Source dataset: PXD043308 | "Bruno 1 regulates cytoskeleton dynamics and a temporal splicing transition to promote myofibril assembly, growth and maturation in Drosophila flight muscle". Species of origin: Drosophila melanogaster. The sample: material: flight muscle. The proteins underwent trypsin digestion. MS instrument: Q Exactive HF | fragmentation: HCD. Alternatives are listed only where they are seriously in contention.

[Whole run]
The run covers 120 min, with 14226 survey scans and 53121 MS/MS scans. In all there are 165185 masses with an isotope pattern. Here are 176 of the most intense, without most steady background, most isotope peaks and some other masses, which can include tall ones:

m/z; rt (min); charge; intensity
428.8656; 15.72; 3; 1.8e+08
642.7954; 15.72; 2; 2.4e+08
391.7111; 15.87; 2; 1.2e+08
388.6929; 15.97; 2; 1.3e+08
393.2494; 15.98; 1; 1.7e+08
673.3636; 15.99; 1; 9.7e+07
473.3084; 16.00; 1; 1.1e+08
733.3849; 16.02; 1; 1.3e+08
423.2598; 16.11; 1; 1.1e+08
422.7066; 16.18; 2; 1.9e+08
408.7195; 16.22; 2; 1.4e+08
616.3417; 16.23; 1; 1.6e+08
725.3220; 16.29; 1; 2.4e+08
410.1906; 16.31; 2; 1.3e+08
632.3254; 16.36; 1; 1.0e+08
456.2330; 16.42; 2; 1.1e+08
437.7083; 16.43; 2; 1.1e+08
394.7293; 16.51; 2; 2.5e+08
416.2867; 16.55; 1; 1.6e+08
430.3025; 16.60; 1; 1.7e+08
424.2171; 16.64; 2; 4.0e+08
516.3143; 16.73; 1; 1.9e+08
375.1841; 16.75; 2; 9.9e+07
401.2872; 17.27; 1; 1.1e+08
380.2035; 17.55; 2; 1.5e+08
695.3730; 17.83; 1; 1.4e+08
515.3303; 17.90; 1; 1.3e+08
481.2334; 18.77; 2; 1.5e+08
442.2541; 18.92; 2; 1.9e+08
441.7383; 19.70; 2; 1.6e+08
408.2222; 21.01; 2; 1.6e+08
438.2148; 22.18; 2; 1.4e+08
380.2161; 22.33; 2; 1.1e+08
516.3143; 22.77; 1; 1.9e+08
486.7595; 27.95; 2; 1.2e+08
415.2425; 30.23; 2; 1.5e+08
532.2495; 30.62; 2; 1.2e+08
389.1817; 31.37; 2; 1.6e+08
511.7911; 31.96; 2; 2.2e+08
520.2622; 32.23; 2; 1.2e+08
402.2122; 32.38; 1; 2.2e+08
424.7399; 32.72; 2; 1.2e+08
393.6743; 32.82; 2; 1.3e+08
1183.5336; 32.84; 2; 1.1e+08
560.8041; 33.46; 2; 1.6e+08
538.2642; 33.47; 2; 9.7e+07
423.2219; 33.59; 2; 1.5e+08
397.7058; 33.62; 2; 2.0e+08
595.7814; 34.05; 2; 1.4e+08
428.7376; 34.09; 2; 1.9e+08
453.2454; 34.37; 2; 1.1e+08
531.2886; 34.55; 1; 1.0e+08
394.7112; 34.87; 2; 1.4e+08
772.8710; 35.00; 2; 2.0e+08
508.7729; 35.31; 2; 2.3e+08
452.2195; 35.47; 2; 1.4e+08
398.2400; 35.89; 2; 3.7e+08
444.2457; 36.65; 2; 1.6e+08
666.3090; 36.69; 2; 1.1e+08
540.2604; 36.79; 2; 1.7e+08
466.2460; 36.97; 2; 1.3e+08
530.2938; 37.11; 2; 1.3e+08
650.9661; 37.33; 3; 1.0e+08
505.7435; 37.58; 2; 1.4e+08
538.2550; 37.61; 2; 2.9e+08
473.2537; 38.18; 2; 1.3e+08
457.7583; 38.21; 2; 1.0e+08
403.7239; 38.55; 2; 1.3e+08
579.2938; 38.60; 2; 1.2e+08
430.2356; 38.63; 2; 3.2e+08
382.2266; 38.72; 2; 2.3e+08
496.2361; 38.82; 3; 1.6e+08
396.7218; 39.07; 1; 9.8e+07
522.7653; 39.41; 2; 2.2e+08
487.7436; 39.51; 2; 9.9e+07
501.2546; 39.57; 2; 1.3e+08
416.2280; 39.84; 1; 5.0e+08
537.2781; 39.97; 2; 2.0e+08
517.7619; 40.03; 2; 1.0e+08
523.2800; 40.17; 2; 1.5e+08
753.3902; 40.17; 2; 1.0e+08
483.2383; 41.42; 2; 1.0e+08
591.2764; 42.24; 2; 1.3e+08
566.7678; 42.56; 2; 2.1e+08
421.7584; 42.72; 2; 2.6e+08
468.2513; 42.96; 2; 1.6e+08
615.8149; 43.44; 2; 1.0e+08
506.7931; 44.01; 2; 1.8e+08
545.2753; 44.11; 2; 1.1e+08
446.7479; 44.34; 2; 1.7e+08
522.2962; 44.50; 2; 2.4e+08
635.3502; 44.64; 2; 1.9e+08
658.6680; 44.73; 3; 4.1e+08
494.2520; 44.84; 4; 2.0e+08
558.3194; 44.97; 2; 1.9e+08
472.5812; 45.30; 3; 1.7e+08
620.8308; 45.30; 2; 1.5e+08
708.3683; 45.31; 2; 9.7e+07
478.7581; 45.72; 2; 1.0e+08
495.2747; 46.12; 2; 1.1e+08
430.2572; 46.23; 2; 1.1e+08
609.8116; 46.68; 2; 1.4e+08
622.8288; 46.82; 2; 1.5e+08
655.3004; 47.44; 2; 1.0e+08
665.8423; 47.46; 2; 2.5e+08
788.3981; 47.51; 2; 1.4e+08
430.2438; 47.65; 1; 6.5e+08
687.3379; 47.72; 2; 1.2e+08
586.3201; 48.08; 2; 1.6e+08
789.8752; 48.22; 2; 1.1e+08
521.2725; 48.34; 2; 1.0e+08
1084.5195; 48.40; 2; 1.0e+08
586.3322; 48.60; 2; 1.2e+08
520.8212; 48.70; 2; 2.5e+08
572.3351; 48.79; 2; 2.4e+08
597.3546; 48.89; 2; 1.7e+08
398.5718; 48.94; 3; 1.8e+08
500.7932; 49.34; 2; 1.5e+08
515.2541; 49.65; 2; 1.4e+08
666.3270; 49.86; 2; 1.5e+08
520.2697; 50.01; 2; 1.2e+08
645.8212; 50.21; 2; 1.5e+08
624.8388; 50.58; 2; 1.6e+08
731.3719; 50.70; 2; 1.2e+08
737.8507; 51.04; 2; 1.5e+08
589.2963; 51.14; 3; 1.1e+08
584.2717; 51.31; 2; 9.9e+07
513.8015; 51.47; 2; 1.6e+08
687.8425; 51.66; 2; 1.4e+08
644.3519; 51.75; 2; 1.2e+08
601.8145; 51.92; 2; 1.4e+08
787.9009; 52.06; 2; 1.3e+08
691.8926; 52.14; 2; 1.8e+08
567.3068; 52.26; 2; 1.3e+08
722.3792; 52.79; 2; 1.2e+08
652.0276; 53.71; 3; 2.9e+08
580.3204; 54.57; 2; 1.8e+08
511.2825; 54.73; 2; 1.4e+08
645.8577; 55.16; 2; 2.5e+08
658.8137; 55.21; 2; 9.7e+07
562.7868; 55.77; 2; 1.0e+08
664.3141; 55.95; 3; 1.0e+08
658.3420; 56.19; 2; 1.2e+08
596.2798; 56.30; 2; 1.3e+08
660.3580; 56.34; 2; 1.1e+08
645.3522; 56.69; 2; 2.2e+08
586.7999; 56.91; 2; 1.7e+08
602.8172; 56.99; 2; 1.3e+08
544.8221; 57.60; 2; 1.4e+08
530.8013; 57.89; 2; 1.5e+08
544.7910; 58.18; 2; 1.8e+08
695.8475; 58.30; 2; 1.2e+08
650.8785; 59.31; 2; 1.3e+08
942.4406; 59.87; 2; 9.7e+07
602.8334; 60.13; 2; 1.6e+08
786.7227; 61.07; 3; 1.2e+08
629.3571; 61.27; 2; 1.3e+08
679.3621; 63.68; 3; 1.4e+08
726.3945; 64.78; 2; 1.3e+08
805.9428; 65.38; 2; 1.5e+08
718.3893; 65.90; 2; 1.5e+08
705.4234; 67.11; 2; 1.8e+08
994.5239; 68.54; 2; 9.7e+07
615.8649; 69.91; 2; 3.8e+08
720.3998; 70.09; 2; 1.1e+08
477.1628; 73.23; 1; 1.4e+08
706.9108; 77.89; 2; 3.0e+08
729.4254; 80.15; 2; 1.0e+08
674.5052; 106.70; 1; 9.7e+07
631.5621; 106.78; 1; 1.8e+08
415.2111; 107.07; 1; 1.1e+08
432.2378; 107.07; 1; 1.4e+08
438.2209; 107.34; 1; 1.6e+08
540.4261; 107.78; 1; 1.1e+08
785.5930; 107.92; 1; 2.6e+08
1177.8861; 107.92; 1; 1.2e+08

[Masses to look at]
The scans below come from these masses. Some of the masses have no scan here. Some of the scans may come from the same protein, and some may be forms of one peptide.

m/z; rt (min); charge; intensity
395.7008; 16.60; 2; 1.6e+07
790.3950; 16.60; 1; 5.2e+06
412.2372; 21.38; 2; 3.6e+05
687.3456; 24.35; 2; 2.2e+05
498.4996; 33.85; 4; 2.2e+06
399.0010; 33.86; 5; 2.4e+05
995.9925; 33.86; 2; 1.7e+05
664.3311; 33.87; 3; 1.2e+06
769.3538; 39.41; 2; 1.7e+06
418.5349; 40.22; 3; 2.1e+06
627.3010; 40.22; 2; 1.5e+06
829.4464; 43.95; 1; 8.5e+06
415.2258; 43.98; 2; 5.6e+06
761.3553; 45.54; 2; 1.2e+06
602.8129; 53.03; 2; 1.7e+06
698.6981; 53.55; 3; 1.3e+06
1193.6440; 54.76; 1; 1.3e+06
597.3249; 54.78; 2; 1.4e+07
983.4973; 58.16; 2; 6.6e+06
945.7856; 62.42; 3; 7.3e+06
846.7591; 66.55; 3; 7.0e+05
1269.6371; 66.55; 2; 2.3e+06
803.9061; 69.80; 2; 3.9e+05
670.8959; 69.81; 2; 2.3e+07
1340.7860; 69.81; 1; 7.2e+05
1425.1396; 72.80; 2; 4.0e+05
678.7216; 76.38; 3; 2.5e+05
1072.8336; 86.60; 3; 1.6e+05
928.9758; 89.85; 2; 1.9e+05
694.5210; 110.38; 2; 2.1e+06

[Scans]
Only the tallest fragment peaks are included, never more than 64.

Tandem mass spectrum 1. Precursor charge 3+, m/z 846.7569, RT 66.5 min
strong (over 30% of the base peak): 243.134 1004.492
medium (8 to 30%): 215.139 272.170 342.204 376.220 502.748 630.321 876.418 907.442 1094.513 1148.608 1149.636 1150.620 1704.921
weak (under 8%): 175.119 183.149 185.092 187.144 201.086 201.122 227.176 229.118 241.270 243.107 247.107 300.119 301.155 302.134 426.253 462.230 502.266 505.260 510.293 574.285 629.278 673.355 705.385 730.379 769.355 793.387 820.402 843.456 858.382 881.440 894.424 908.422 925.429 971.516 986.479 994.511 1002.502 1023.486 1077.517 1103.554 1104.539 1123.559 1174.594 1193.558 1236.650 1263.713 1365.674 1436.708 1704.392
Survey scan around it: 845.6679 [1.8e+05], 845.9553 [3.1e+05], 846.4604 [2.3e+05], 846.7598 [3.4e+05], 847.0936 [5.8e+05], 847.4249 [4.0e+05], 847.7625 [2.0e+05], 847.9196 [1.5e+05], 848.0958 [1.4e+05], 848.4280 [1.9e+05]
Rank 1: LEVPAYGLQYTEAVPSDSLESAAK
Conf.: very strong
Competing matches: none found
From: Fatty acid synthase (FASN1, B7Z001)
Fragment annotation: {"1004.49": "y10", "243.13": "b2", "215.14": "a2", "502.75": "y10^2", "376.22": "y4", "342.20": "b3", "907.44": "y9", "630.32": "int. PAYGLQ", "673.36": "b6", "1103.55": "y11", "201.09": "int. EA", "820.40": "y8", "1174.59": "y12", "705.39": "y7", "300.12": "int. PSD", "502.27": "int. PAYGL", "229.12": "int. EV", "201.12": "y2-NH3", "505.26": "y5", "986.48": "y10-H2O", "971.52": "b9", "629.28": "int. PSDSLE", "185.09": "int. PS", "843.46": "b8", "510.29": "b5", "302.13": "int. TEA", "730.38": "b7"}

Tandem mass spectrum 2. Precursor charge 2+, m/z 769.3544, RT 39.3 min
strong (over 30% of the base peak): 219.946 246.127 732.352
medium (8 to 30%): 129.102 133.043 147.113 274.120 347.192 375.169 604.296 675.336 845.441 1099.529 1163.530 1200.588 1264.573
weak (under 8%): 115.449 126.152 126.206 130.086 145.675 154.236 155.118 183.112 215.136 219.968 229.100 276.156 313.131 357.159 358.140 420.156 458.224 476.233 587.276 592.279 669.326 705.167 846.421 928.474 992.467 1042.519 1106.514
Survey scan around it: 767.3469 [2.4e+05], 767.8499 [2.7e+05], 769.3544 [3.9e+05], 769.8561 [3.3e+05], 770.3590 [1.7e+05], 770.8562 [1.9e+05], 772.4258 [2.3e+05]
Rank 1: C(+57.02)LTGNM(+15.99)IGAQEAEK
Conf.: very strong
Competing matches: none found
From: Probable enoyl-CoA hydratase, mitochondrial (Echs1, Q7JR58)
Fragment annotation: {"246.13": "a2", "732.35": "y7", "845.44": "y8", "274.12": "b2", "1200.59": "y12-CH4SO", "375.17": "b3", "133.04": "a1", "1264.57": "y12", "1163.53": "y11", "147.11": "y1", "347.19": "y3", "129.10": "y1-H2O", "604.30": "y5", "675.34": "y6", "476.23": "y4", "420.16": "int. TGNM(+15.99)", "992.47": "y9", "130.09": "y1-NH3", "928.47": "y9-CH4SO", "276.16": "y2", "1106.51": "y10", "1042.52": "y10-CH4SO", "357.16": "b3-H2O", "458.22": "y4-H2O", "587.28": "y5-NH3"}

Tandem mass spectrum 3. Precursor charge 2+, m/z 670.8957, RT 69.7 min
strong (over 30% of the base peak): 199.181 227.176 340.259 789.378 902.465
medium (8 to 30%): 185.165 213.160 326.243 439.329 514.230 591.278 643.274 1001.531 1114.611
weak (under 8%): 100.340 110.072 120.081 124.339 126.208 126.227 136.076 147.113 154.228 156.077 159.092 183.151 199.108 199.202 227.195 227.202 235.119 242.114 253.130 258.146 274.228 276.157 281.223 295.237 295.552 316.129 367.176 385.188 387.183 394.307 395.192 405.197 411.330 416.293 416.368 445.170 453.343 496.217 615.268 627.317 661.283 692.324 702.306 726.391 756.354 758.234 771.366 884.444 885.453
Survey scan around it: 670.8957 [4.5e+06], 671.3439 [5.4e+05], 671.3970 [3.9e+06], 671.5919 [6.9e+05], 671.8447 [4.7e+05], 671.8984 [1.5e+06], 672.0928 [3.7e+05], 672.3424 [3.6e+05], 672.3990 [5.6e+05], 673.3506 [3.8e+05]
Rank 1: LLIVIPTWEEK
Conf.: very strong
Competing matches: none found
From: Fatty acid synthase (FASN1, B7Z001)
Fragment annotation: {"789.38": "y6", "227.18": "b2", "199.18": "a2", "340.26": "b3", "902.47": "y7", "213.16": "int. IV", "1001.53": "y8", "185.17": "int. IV-CO", "1114.61": "y9", "326.24": "int. LIV", "439.33": "b4", "591.28": "y4", "514.23": "int. PTWE", "643.27": "int. PTWEE", "411.33": "a4", "692.32": "y5", "771.37": "y6-H2O", "405.20": "y3", "395.19": "y6^2", "385.19": "int. PTW", "367.18": "int. PTW-H2O", "276.16": "y2", "387.18": "y3-H2O", "258.15": "y2-H2O", "316.13": "int. WE", "147.11": "y1", "445.17": "int. WEE", "159.09": "immonium W", "199.11": "int. PT", "885.45": "y7-H2O+i", "884.44": "y7-H2O"}

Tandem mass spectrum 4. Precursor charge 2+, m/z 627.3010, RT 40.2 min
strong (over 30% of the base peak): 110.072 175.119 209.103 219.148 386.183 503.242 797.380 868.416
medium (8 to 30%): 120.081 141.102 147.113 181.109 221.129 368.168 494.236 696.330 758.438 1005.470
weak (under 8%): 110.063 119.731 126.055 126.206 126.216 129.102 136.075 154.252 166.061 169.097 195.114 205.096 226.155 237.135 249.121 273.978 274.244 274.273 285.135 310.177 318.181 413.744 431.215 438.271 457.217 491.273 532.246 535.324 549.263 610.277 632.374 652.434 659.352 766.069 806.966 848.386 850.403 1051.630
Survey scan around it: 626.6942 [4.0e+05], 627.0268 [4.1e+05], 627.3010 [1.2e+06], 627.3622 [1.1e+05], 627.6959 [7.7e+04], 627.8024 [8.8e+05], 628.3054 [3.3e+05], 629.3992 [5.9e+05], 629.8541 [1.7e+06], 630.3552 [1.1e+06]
Rank 1: TFHATFSTADR
Conf.: very strong
Competing matches: none found
From: Probable enoyl-CoA hydratase, mitochondrial (Echs1, Q7JR58)
Fragment annotation: {"110.07": "immonium H", "868.42": "y8", "797.38": "y7", "503.24": "y9^2", "386.18": "b3", "209.10": "int. HA", "175.12": "y1", "221.13": "a2", "696.33": "y6", "1005.47": "y9", "494.24": "y9-H2O^2", "181.11": "int. HA-CO", "120.08": "immonium F", "368.17": "b3-H2O", "285.14": "int. FH", "549.26": "y5", "850.40": "y8-H2O", "457.22": "b4", "249.12": "b2"}

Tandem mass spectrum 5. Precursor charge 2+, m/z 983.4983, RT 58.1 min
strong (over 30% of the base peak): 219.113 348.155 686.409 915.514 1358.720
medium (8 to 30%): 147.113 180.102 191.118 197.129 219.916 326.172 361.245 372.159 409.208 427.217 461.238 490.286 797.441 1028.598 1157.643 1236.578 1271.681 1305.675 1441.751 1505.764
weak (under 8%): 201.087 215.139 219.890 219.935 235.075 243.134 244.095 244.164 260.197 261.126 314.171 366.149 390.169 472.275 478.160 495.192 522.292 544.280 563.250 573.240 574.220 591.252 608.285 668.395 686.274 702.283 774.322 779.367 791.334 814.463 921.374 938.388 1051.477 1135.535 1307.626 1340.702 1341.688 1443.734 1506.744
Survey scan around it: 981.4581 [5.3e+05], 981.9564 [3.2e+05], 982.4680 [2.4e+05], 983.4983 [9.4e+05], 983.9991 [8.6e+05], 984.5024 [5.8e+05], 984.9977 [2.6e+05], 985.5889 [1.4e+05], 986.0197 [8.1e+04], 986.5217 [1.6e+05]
Rank 1: FAELM(+15.99)SNEITQPVETIK
Conf.: very strong
Competing matches: none found
From: Fatty acid synthase (FASN1, B7Z001)
Fragment annotation: {"686.41": "y6", "915.51": "y8", "348.16": "b3", "1358.72": "y12", "219.11": "b2", "1028.60": "y9", "797.44": "y7-NH3", "361.25": "y3", "191.12": "a2", "490.29": "y4", "1157.64": "y10", "1271.68": "y11", "1505.76": "y13", "1441.75": "y13-CH4SO", "326.17": "int. PVE", "372.16": "int. ELM(+15.99)-H2O", "147.11": "y1", "461.24": "b4", "197.13": "int. PV", "427.22": "int. PVET", "261.13": "int. LM(+15.99)", "814.46": "y7", "260.20": "y2", "390.17": "int. ELM(+15.99)", "938.39": "b8", "235.08": "int. M(+15.99)S", "215.14": "int. IT", "668.40": "y6-H2O", "243.13": "int. EL", "1051.48": "b9", "1341.69": "y12-NH3", "472.28": "y4-H2O", "544.28": "b5-CH4SO", "314.17": "int. AEL", "478.16": "int. M(+15.99)SNE", "791.33": "b7-H2O", "921.37": "b8-NH3", "201.09": "int. AE", "244.10": "int. NE", "1340.70": "y12-H2O"}

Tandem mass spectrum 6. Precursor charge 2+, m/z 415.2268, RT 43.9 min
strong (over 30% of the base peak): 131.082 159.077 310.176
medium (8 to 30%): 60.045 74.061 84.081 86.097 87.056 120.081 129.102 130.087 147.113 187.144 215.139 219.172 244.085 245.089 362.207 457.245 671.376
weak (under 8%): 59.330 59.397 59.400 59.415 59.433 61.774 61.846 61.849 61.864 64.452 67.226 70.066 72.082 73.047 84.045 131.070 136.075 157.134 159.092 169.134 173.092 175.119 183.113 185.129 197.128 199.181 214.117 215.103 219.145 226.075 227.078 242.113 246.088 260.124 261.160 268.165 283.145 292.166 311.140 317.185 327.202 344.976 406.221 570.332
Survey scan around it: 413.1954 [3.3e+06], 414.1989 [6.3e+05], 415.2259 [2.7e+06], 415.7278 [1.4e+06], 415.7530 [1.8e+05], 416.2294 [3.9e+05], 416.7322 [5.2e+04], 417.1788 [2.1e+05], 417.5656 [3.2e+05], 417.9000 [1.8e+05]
Rank 1: SATLFYK
Conf.: very strong
Competing matches: none found
From: Fatty acid synthase (FASN1, B7Z001)
Fragment annotation: {"131.08": "a2", "159.08": "b2", "310.18": "y2", "60.05": "a1", "457.25": "y3", "147.11": "y1", "86.10": "immonium L/I", "129.10": "y1-H2O", "187.14": "int. TL-CO", "215.14": "int. TL", "362.21": "int. TLF", "120.08": "immonium F", "130.09": "y1-NH3", "84.08": "immonium K-NH3", "74.06": "immonium T", "671.38": "y5", "283.15": "int. FY-CO", "136.08": "immonium Y", "570.33": "y4", "242.11": "b3-H2O", "260.12": "b3", "197.13": "int. TL-H2O", "292.17": "y2-H2O", "261.16": "int. LF", "406.22": "prec-H2O^2", "173.09": "int. AT", "311.14": "int. FY"}

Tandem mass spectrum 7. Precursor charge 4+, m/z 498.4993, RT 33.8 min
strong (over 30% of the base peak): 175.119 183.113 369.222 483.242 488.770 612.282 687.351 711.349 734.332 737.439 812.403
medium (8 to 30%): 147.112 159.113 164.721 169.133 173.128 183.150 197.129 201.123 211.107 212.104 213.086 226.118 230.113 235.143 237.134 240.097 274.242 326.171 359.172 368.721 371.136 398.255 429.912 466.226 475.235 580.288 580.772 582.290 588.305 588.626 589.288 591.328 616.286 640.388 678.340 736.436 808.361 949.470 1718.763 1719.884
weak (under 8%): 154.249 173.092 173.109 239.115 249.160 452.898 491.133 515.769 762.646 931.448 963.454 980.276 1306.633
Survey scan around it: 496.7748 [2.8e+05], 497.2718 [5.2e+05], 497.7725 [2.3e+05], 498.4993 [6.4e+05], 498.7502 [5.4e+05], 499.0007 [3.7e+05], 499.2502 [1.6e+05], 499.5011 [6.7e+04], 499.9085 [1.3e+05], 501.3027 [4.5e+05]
Rank 1: EVC(+57.02)TKPVEVHTVEGNHR
Conf.: very strong
Competing matches: none found
From: Fatty acid synthase (FASN1, B7Z001)
Fragment annotation: {"812.40": "y7", "175.12": "y1", "612.28": "y5", "687.35": "y12^2", "483.24": "y4", "711.35": "y6", "201.12": "a2", "466.23": "y8-H2O^2", "326.17": "int. PVE", "678.34": "y12-H2O^2", "475.24": "y8^2", "580.29": "y10-H2O^2", "949.47": "y8", "589.29": "y10^2", "580.77": "y10-NH3^2", "371.14": "b3-H2O", "211.11": "b2-H2O", "931.45": "y8-H2O", "515.77": "y9-H2O^2"}

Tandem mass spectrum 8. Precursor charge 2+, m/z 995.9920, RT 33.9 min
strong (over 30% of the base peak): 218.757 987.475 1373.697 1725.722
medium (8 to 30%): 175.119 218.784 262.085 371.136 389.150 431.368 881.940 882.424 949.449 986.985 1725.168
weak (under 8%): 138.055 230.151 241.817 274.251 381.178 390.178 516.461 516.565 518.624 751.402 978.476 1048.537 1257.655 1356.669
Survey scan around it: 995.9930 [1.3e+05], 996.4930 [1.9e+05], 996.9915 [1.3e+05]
Rank 1: EVC(+57.02)TKPVEVHTVEGNHR
Conf.: strong
Competing matches: none found
From: Fatty acid synthase (FASN1, B7Z001)
Fragment annotation: {"1373.70": "y12", "987.48": "prec-NH3^2", "986.99": "prec-H2O^2", "371.14": "b3-H2O", "262.09": "int. C(+57.02)T", "881.94": "y15^2", "175.12": "y1", "389.15": "b3", "230.15": "int. TK", "1356.67": "y12-NH3", "751.40": "y13^2", "1048.54": "y9"}

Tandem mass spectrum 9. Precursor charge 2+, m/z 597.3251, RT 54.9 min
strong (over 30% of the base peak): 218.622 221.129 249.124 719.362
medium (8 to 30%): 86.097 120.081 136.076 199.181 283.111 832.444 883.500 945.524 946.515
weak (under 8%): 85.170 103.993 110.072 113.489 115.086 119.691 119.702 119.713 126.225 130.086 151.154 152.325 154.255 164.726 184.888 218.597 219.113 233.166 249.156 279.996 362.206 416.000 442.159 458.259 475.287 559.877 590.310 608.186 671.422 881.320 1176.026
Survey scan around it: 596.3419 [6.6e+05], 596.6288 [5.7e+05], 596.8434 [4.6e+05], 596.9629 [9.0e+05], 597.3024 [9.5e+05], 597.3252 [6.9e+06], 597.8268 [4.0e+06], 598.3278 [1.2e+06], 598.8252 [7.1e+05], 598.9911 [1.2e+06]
Rank 1: TFLIEDQSLK
Conf.: very strong
Competing matches: none found
From: Fatty acid synthase (FASN1, B7Z001)
Fragment annotation: {"221.13": "a2", "249.12": "b2", "719.36": "b6", "86.10": "immonium L/I", "945.52": "y8", "832.44": "y7", "120.08": "immonium F", "362.21": "b3", "475.29": "b4", "590.31": "y5", "130.09": "y1-NH3", "458.26": "y4-NH3"}

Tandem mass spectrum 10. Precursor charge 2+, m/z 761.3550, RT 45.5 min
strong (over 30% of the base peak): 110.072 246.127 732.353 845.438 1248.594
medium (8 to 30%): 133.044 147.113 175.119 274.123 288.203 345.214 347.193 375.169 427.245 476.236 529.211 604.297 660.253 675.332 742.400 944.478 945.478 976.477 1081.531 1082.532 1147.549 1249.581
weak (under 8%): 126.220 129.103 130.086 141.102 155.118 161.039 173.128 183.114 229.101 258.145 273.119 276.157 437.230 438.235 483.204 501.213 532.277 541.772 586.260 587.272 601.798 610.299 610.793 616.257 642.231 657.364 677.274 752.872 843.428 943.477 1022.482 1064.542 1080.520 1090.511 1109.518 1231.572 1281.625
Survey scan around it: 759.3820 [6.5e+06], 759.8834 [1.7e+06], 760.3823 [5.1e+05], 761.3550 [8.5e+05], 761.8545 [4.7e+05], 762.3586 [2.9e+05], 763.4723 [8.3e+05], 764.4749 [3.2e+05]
Against scan 2, this peptide measures about 16.00 Da lighter. Shared peaks include that scan's y1, y2, y3, y4, y5, y6, y7 and y8. Moved by the same mass: that scan's y9 to 976.48, y10 to 1090.51, y11 to 1147.55, y12 to 1248.59.
Rank 1: C(+57.02)LTGNMIGAQEAEK
Conf.: very strong
Competing matches: none found
From: Probable enoyl-CoA hydratase, mitochondrial (Echs1, Q7JR58)
Fragment annotation: {"246.13": "a2", "732.35": "y7", "1248.59": "y12", "845.44": "y8", "274.12": "b2", "1147.55": "y11", "375.17": "b3", "976.48": "y9", "133.04": "a1", "347.19": "y3", "675.33": "y6", "147.11": "y1", "476.24": "y4", "529.21": "b5-NH3", "604.30": "y5", "660.25": "b6-NH3", "1090.51": "y10", "273.12": "int. TGN", "129.10": "y1-H2O", "258.15": "y2-H2O", "1231.57": "y12-NH3", "276.16": "y2", "130.09": "y1-NH3", "587.27": "y5-NH3", "677.27": "b6"}

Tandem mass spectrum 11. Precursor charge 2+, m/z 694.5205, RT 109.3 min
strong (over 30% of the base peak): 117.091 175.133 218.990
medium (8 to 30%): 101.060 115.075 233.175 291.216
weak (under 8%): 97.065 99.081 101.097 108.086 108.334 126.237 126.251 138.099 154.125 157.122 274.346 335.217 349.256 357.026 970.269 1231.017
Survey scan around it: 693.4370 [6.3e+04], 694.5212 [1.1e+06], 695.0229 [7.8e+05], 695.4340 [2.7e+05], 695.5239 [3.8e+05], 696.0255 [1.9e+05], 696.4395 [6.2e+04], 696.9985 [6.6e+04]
Rank 1: not identified

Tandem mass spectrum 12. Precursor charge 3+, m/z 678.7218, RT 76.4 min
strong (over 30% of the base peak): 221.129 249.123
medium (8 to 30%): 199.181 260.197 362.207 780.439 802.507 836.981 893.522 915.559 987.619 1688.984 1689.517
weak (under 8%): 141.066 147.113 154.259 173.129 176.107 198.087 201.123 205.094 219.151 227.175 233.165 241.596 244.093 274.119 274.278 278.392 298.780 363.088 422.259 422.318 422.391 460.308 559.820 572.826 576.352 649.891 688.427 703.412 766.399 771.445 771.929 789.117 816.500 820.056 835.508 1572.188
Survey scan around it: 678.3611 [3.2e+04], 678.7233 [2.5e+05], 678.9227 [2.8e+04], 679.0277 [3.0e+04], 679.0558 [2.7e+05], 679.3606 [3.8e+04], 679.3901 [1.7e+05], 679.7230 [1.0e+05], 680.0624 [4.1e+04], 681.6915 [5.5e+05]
Rank 1: TFLIEDQSLK(+57.02)TIQSILK
Conf.: moderate
Competing matches: none found
From: Fatty acid synthase (FASN1, B7Z001), if the peptide is right
Fragment annotation: {"221.13": "a2", "249.12": "b2", "780.44": "y13^2", "893.52": "y15^2", "836.98": "y14^2", "802.51": "y7", "199.18": "int. LI-CO", "260.20": "y2", "362.21": "b3", "987.62": "y8", "173.13": "int. SL-CO", "147.11": "y1", "201.12": "int. SL", "227.18": "int. LI", "244.09": "int. DQ", "460.31": "y4", "771.93": "y13-NH3^2", "649.89": "y11-NH3^2"}

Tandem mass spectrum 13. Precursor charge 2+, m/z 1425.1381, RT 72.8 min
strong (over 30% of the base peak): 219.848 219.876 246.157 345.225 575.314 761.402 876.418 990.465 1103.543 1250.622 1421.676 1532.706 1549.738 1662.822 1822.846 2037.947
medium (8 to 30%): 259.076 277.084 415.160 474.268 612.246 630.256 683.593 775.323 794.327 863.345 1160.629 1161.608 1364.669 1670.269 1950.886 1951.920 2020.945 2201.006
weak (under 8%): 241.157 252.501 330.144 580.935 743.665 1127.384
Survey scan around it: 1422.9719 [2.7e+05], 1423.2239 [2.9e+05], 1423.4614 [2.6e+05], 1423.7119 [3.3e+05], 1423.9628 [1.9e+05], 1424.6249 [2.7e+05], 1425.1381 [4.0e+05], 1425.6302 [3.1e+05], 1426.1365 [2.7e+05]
Rank 1: EM(+15.99)VGNTYSQC(+57.02)IQGNFLNDWTEVAR selected as M+1
Conf.: very strong
Competing matches: none found
From: Probable enoyl-CoA hydratase, mitochondrial (Echs1, Q7JR58)
Fragment annotation: {"1421.68": "y12", "761.40": "y6", "1549.74": "y13", "990.47": "y8", "2037.95": "y17", "1822.85": "y15", "1250.62": "y10", "876.42": "y7", "1532.71": "y13-NH3", "1662.82": "y14", "246.16": "y2", "1103.54": "y9", "345.23": "y3", "575.31": "y5", "630.26": "b6-H2O", "277.08": "b2", "259.08": "b2-H2O", "474.27": "y4", "1950.89": "y16", "2020.95": "y17-NH3", "1364.67": "y11", "415.16": "b4-H2O", "2201.01": "y18"}

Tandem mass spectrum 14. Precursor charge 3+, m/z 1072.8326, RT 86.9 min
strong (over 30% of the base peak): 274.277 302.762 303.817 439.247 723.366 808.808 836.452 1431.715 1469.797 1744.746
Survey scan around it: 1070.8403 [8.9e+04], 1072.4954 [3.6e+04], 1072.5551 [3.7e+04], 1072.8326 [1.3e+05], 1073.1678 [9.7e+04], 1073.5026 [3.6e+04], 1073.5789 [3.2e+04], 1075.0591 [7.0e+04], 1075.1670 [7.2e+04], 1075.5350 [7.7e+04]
Rank 1: YTDGTNADNDNQSYGLAYFGIVLANIDYK selected as M+1
Conf.: weak
Competing matches: none found
From: Fatty acid synthase (FASN1, B7Z001), if the peptide is right
Fragment annotation: {"836.45": "y7", "723.37": "y6"}

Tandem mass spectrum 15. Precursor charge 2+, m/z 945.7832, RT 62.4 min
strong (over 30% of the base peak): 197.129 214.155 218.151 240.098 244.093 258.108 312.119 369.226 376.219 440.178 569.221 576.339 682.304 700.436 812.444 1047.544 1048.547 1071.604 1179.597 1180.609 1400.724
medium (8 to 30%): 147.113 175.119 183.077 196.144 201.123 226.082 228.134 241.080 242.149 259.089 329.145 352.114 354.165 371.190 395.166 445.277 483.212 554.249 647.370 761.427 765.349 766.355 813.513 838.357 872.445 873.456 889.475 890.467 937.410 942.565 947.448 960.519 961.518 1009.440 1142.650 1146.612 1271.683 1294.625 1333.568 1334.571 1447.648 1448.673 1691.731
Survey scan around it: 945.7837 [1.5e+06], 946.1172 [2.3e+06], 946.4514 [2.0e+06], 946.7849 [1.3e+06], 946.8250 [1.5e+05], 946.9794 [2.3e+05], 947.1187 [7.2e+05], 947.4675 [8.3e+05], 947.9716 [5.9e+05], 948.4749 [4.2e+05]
Rank 1: unidentified

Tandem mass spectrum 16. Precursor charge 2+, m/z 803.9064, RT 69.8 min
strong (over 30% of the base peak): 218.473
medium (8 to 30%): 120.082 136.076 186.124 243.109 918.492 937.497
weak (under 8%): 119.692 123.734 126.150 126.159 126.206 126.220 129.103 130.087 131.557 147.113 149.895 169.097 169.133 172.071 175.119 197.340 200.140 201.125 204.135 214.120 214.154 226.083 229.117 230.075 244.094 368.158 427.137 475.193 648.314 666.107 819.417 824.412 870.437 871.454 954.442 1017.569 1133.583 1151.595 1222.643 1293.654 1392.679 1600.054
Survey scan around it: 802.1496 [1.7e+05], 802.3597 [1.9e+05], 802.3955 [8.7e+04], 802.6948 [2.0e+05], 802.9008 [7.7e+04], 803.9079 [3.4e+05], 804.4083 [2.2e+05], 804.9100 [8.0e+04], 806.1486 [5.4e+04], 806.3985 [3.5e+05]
Rank 1: NGAAAADVLSAFAEATK
Conf.: very strong
Competing matches: none found
From: Protein mini spindles (msps, Q9VEZ3)
Fragment annotation: {"120.08": "immonium F", "243.11": "b3", "937.50": "y9", "226.08": "b3-NH3", "1293.65": "y13", "1222.64": "y12", "147.11": "y1", "172.07": "b2", "129.10": "y1-H2O", "368.16": "b5-NH3", "1133.58": "y11-H2O", "824.41": "y8", "214.12": "int. AAA", "1151.60": "y11", "130.09": "y1-NH3", "870.44": "b10"}

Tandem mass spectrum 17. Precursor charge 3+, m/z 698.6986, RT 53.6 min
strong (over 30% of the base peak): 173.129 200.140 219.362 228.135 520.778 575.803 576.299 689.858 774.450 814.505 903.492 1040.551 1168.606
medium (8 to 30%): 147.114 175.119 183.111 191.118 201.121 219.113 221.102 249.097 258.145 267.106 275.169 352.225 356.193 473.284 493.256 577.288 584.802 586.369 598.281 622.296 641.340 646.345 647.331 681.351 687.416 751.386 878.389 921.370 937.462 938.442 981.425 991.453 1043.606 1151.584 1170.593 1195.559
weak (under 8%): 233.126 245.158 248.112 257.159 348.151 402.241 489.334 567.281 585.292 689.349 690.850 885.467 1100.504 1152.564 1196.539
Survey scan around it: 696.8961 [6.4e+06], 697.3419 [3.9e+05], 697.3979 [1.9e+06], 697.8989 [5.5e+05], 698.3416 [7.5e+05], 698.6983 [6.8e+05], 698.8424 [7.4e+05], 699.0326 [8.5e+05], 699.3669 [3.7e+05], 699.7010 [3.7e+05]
Against scan 5, the neutral mass is about 128.09 Da heavier. Recurring here: scan 5's b2, b3 and y1. Moved by the same mass: that scan's y3 to 489.33 (y4 here), y6 to 814.51 (y7 here), y8 to 1043.61 (y9 here).
Rank 1: FAELM(+15.99)SNEITQPVETIKK
Conf.: strong
Competing matches: none found
From: Fatty acid synthase (FASN1, B7Z001)
Fragment annotation: {"814.51": "y7", "1043.61": "y9", "191.12": "a2", "219.11": "b2", "147.11": "y1", "921.37": "b8-NH3", "489.33": "y4", "348.15": "b3"}

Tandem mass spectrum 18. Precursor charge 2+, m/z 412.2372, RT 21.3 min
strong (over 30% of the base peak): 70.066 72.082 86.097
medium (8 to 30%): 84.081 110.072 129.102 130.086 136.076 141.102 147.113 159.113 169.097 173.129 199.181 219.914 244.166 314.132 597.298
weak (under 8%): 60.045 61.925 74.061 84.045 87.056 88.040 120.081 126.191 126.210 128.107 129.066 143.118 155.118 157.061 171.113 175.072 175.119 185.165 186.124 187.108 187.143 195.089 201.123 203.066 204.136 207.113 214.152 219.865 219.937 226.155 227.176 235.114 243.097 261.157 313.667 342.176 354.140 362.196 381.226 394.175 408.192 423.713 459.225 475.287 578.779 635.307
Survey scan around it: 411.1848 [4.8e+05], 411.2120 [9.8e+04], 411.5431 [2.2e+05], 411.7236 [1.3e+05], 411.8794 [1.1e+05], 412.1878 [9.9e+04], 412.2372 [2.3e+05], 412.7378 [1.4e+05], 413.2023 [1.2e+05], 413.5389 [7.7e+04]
Rank 1: LLTDHPK
Conf.: very weak
Competing matches: none found
From: Protein mini spindles (msps, Q9VEZ3), if the peptide is right
Fragment annotation: {"86.10": "immonium L/I", "70.07": "immonium P", "129.10": "y1-H2O", "199.18": "a2", "147.11": "y1", "244.17": "y2", "110.07": "immonium H", "84.08": "immonium K-NH3", "597.30": "y5", "130.09": "y1-NH3", "354.14": "int. TDH", "227.18": "b2", "381.23": "y3", "74.06": "immonium T", "88.04": "immonium D", "226.16": "y2-H2O"}

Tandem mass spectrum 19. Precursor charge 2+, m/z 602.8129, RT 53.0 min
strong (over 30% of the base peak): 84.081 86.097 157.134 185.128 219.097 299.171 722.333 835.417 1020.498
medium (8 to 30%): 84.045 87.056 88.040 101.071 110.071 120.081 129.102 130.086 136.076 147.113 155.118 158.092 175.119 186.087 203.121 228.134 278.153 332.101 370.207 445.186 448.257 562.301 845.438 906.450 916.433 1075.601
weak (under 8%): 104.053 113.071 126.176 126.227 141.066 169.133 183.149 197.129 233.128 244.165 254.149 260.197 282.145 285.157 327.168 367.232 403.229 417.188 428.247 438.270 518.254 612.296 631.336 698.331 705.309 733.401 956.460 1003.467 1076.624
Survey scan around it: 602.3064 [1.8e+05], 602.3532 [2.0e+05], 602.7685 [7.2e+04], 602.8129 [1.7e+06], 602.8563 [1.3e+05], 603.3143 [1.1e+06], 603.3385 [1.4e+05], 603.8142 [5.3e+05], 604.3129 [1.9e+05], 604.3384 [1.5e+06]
Rank 1: ALNALC(+57.02)NGLMK
Conf.: very strong
Competing matches: none found
From: Probable enoyl-CoA hydratase, mitochondrial (Echs1, Q7JR58)
Fragment annotation: {"157.13": "a2", "86.10": "immonium L/I", "722.33": "y6", "835.42": "y7", "185.13": "b2", "299.17": "b3", "84.08": "immonium K-NH3", "1020.50": "y9", "129.10": "y1-H2O", "906.45": "y8", "158.09": "int. NA-CO", "147.11": "y1", "87.06": "immonium N", "186.09": "int. NA", "370.21": "b4", "448.26": "y4", "562.30": "y5", "130.09": "y1-NH3", "278.15": "y2", "445.19": "int. LC(+57.02)NG", "228.13": "int. LN", "332.10": "int. C(+57.02)NG", "1003.47": "y9-NH3", "104.05": "immonium M", "282.15": "b3-NH3", "705.31": "y6-NH3", "285.16": "int. NGL"}

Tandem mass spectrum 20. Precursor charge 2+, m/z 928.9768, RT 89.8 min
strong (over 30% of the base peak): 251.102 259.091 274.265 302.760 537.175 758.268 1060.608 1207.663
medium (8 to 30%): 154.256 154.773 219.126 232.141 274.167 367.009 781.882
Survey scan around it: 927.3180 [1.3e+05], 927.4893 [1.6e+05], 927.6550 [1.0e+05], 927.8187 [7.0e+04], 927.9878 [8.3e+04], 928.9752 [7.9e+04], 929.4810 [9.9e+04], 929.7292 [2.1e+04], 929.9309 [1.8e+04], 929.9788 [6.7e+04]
Rank 1: DYEEIFIQNVLAQFK
Conf.: weak
Competing matches: none found
From: Protein mini spindles (msps, Q9VEZ3), if the peptide is right
Fragment annotation: {"251.10": "a2", "1207.66": "y10", "537.18": "b4", "1060.61": "y9"}

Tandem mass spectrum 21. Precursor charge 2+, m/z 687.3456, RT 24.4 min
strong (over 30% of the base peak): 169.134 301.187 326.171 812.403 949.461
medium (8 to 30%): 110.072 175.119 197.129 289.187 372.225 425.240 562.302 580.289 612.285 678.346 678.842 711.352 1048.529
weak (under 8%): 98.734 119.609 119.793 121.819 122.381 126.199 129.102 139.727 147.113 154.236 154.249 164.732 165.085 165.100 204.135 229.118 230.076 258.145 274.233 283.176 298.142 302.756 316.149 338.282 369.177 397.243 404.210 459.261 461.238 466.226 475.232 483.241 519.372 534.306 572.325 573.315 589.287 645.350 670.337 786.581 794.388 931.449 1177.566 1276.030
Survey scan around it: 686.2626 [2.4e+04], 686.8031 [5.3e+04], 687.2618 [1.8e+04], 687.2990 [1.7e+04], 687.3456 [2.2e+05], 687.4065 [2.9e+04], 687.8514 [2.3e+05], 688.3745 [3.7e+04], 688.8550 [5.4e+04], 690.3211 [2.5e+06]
Compared with scan 7, this peptide measures about 617.29 Da lighter. Recurring here: that scan's y1, y4, y5, y6, y7, y8, y8^2 and y10^2.
Rank 1: PVEVHTVEGNHR
Conf.: strong
Competing matches: none found
From: Fatty acid synthase (FASN1, B7Z001)
Fragment annotation: {"949.46": "y8", "812.40": "y7", "326.17": "b3", "169.13": "a2", "197.13": "b2", "425.24": "b4", "711.35": "y6", "175.12": "y1", "678.84": "prec-NH3^2", "1048.53": "y9", "110.07": "immonium H", "612.29": "y5", "678.35": "prec-H2O^2", "580.29": "y10-H2O^2", "562.30": "b5", "466.23": "y8-H2O^2", "483.24": "y4", "589.29": "y10^2", "931.45": "y8-H2O", "1177.57": "y10", "475.23": "y8^2", "534.31": "a5", "794.39": "y7-H2O", "397.24": "a4", "229.12": "int. VE"}

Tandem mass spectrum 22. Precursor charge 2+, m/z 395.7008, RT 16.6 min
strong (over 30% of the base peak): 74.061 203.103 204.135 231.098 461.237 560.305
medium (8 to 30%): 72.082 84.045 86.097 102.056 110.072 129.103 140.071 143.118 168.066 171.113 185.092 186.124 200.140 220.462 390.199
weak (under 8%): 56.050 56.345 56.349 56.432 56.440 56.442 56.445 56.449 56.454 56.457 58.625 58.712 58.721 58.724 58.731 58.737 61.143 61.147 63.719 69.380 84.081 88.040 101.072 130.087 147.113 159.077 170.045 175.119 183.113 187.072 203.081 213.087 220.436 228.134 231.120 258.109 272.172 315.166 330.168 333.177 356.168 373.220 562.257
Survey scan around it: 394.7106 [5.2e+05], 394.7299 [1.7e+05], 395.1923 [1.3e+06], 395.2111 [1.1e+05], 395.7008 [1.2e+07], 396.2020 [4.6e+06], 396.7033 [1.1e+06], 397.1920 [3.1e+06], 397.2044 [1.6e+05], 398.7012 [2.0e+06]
Rank 1: TEVAGEGK
Conf.: very strong
Competing matches: none found
From: Probable enoyl-CoA hydratase, mitochondrial (Echs1, Q7JR58)
Fragment annotation: {"203.10": "a2", "231.10": "b2", "204.14": "y2", "560.31": "y6", "461.24": "y5", "74.06": "a1", "390.20": "y4", "72.08": "immonium V", "143.12": "int. VA-CO", "129.10": "y1-H2O", "84.05": "immonium E-H2O", "102.06": "immonium E", "186.12": "y2-H2O", "171.11": "int. VA", "84.08": "immonium K-NH3", "333.18": "y3", "147.11": "y1", "213.09": "b2-H2O", "315.17": "y3-H2O", "159.08": "int. GE-CO", "187.07": "int. GE", "258.11": "int. AGE", "228.13": "int. VAG", "330.17": "b3", "130.09": "y1-NH3", "231.12": "y5^2"}

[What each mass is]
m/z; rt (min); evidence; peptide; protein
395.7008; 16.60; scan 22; TEVAGEGK; Echs1
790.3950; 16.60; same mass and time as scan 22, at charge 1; TEVAGEGK; Echs1
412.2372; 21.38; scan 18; LLTDHPK (only a guess); msps, if the peptide is right
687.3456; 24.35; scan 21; PVEVHTVEGNHR; FASN1
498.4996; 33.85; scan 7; EVC(+57.02)TKPVEVHTVEGNHR; FASN1
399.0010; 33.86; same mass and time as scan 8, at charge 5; EVC(+57.02)TKPVEVHTVEGNHR; FASN1
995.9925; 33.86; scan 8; EVC(+57.02)TKPVEVHTVEGNHR; FASN1
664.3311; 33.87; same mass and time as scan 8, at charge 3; EVC(+57.02)TKPVEVHTVEGNHR; FASN1
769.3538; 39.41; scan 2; C(+57.02)LTGNM(+15.99)IGAQEAEK; Echs1
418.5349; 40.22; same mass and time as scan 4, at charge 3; TFHATFSTADR; Echs1
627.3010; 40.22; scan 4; TFHATFSTADR; Echs1
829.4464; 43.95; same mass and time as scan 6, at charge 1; SATLFYK; FASN1
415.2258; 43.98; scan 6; SATLFYK; FASN1
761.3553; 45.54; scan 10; C(+57.02)LTGNMIGAQEAEK; Echs1
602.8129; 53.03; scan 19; ALNALC(+57.02)NGLMK; Echs1
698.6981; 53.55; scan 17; FAELM(+15.99)SNEITQPVETIKK; FASN1
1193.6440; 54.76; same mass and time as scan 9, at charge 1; TFLIEDQSLK; FASN1
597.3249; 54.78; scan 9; TFLIEDQSLK; FASN1
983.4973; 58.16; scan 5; FAELM(+15.99)SNEITQPVETIK; FASN1
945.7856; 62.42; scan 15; unknown; -
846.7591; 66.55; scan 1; LEVPAYGLQYTEAVPSDSLESAAK; FASN1
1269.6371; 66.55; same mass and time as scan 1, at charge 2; LEVPAYGLQYTEAVPSDSLESAAK; FASN1
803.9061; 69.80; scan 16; NGAAAADVLSAFAEATK; msps
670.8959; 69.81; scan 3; LLIVIPTWEEK; FASN1
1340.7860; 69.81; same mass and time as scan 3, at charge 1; LLIVIPTWEEK; FASN1
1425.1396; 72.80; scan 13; EM(+15.99)VGNTYSQC(+57.02)IQGNFLNDWTEVAR selected as M+1; Echs1
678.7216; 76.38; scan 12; TFLIEDQSLK(+57.02)TIQSILK (uncertain); FASN1, if the peptide is right
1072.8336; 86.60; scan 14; YTDGTNADNDNQSYGLAYFGIVLANIDYK selected as M+1 (uncertain); FASN1, if the peptide is right
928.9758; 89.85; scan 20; DYEEIFIQNVLAQFK (uncertain); msps, if the peptide is right
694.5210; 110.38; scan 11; unknown; -

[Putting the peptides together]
- Scans 1, 3, 5, 6, 7, 8, 9, 17 and 21: 8 peptides of Fatty acid synthase (FASN1, B7Z001). These scans cover residues 2307-2330, 2427-2437, 2441-2465 and 2503-2529 of its 2540 residues. Scans 12 and 14 may belong here too.
- Scans 2, 4, 10, 13, 19 and 22: 5 peptides of Probable enoyl-CoA hydratase, mitochondrial (Echs1, Q7JR58). These scans cover residues 43-50, 62-72, 107-130, 197-210 and 267-277 of its 295 residues.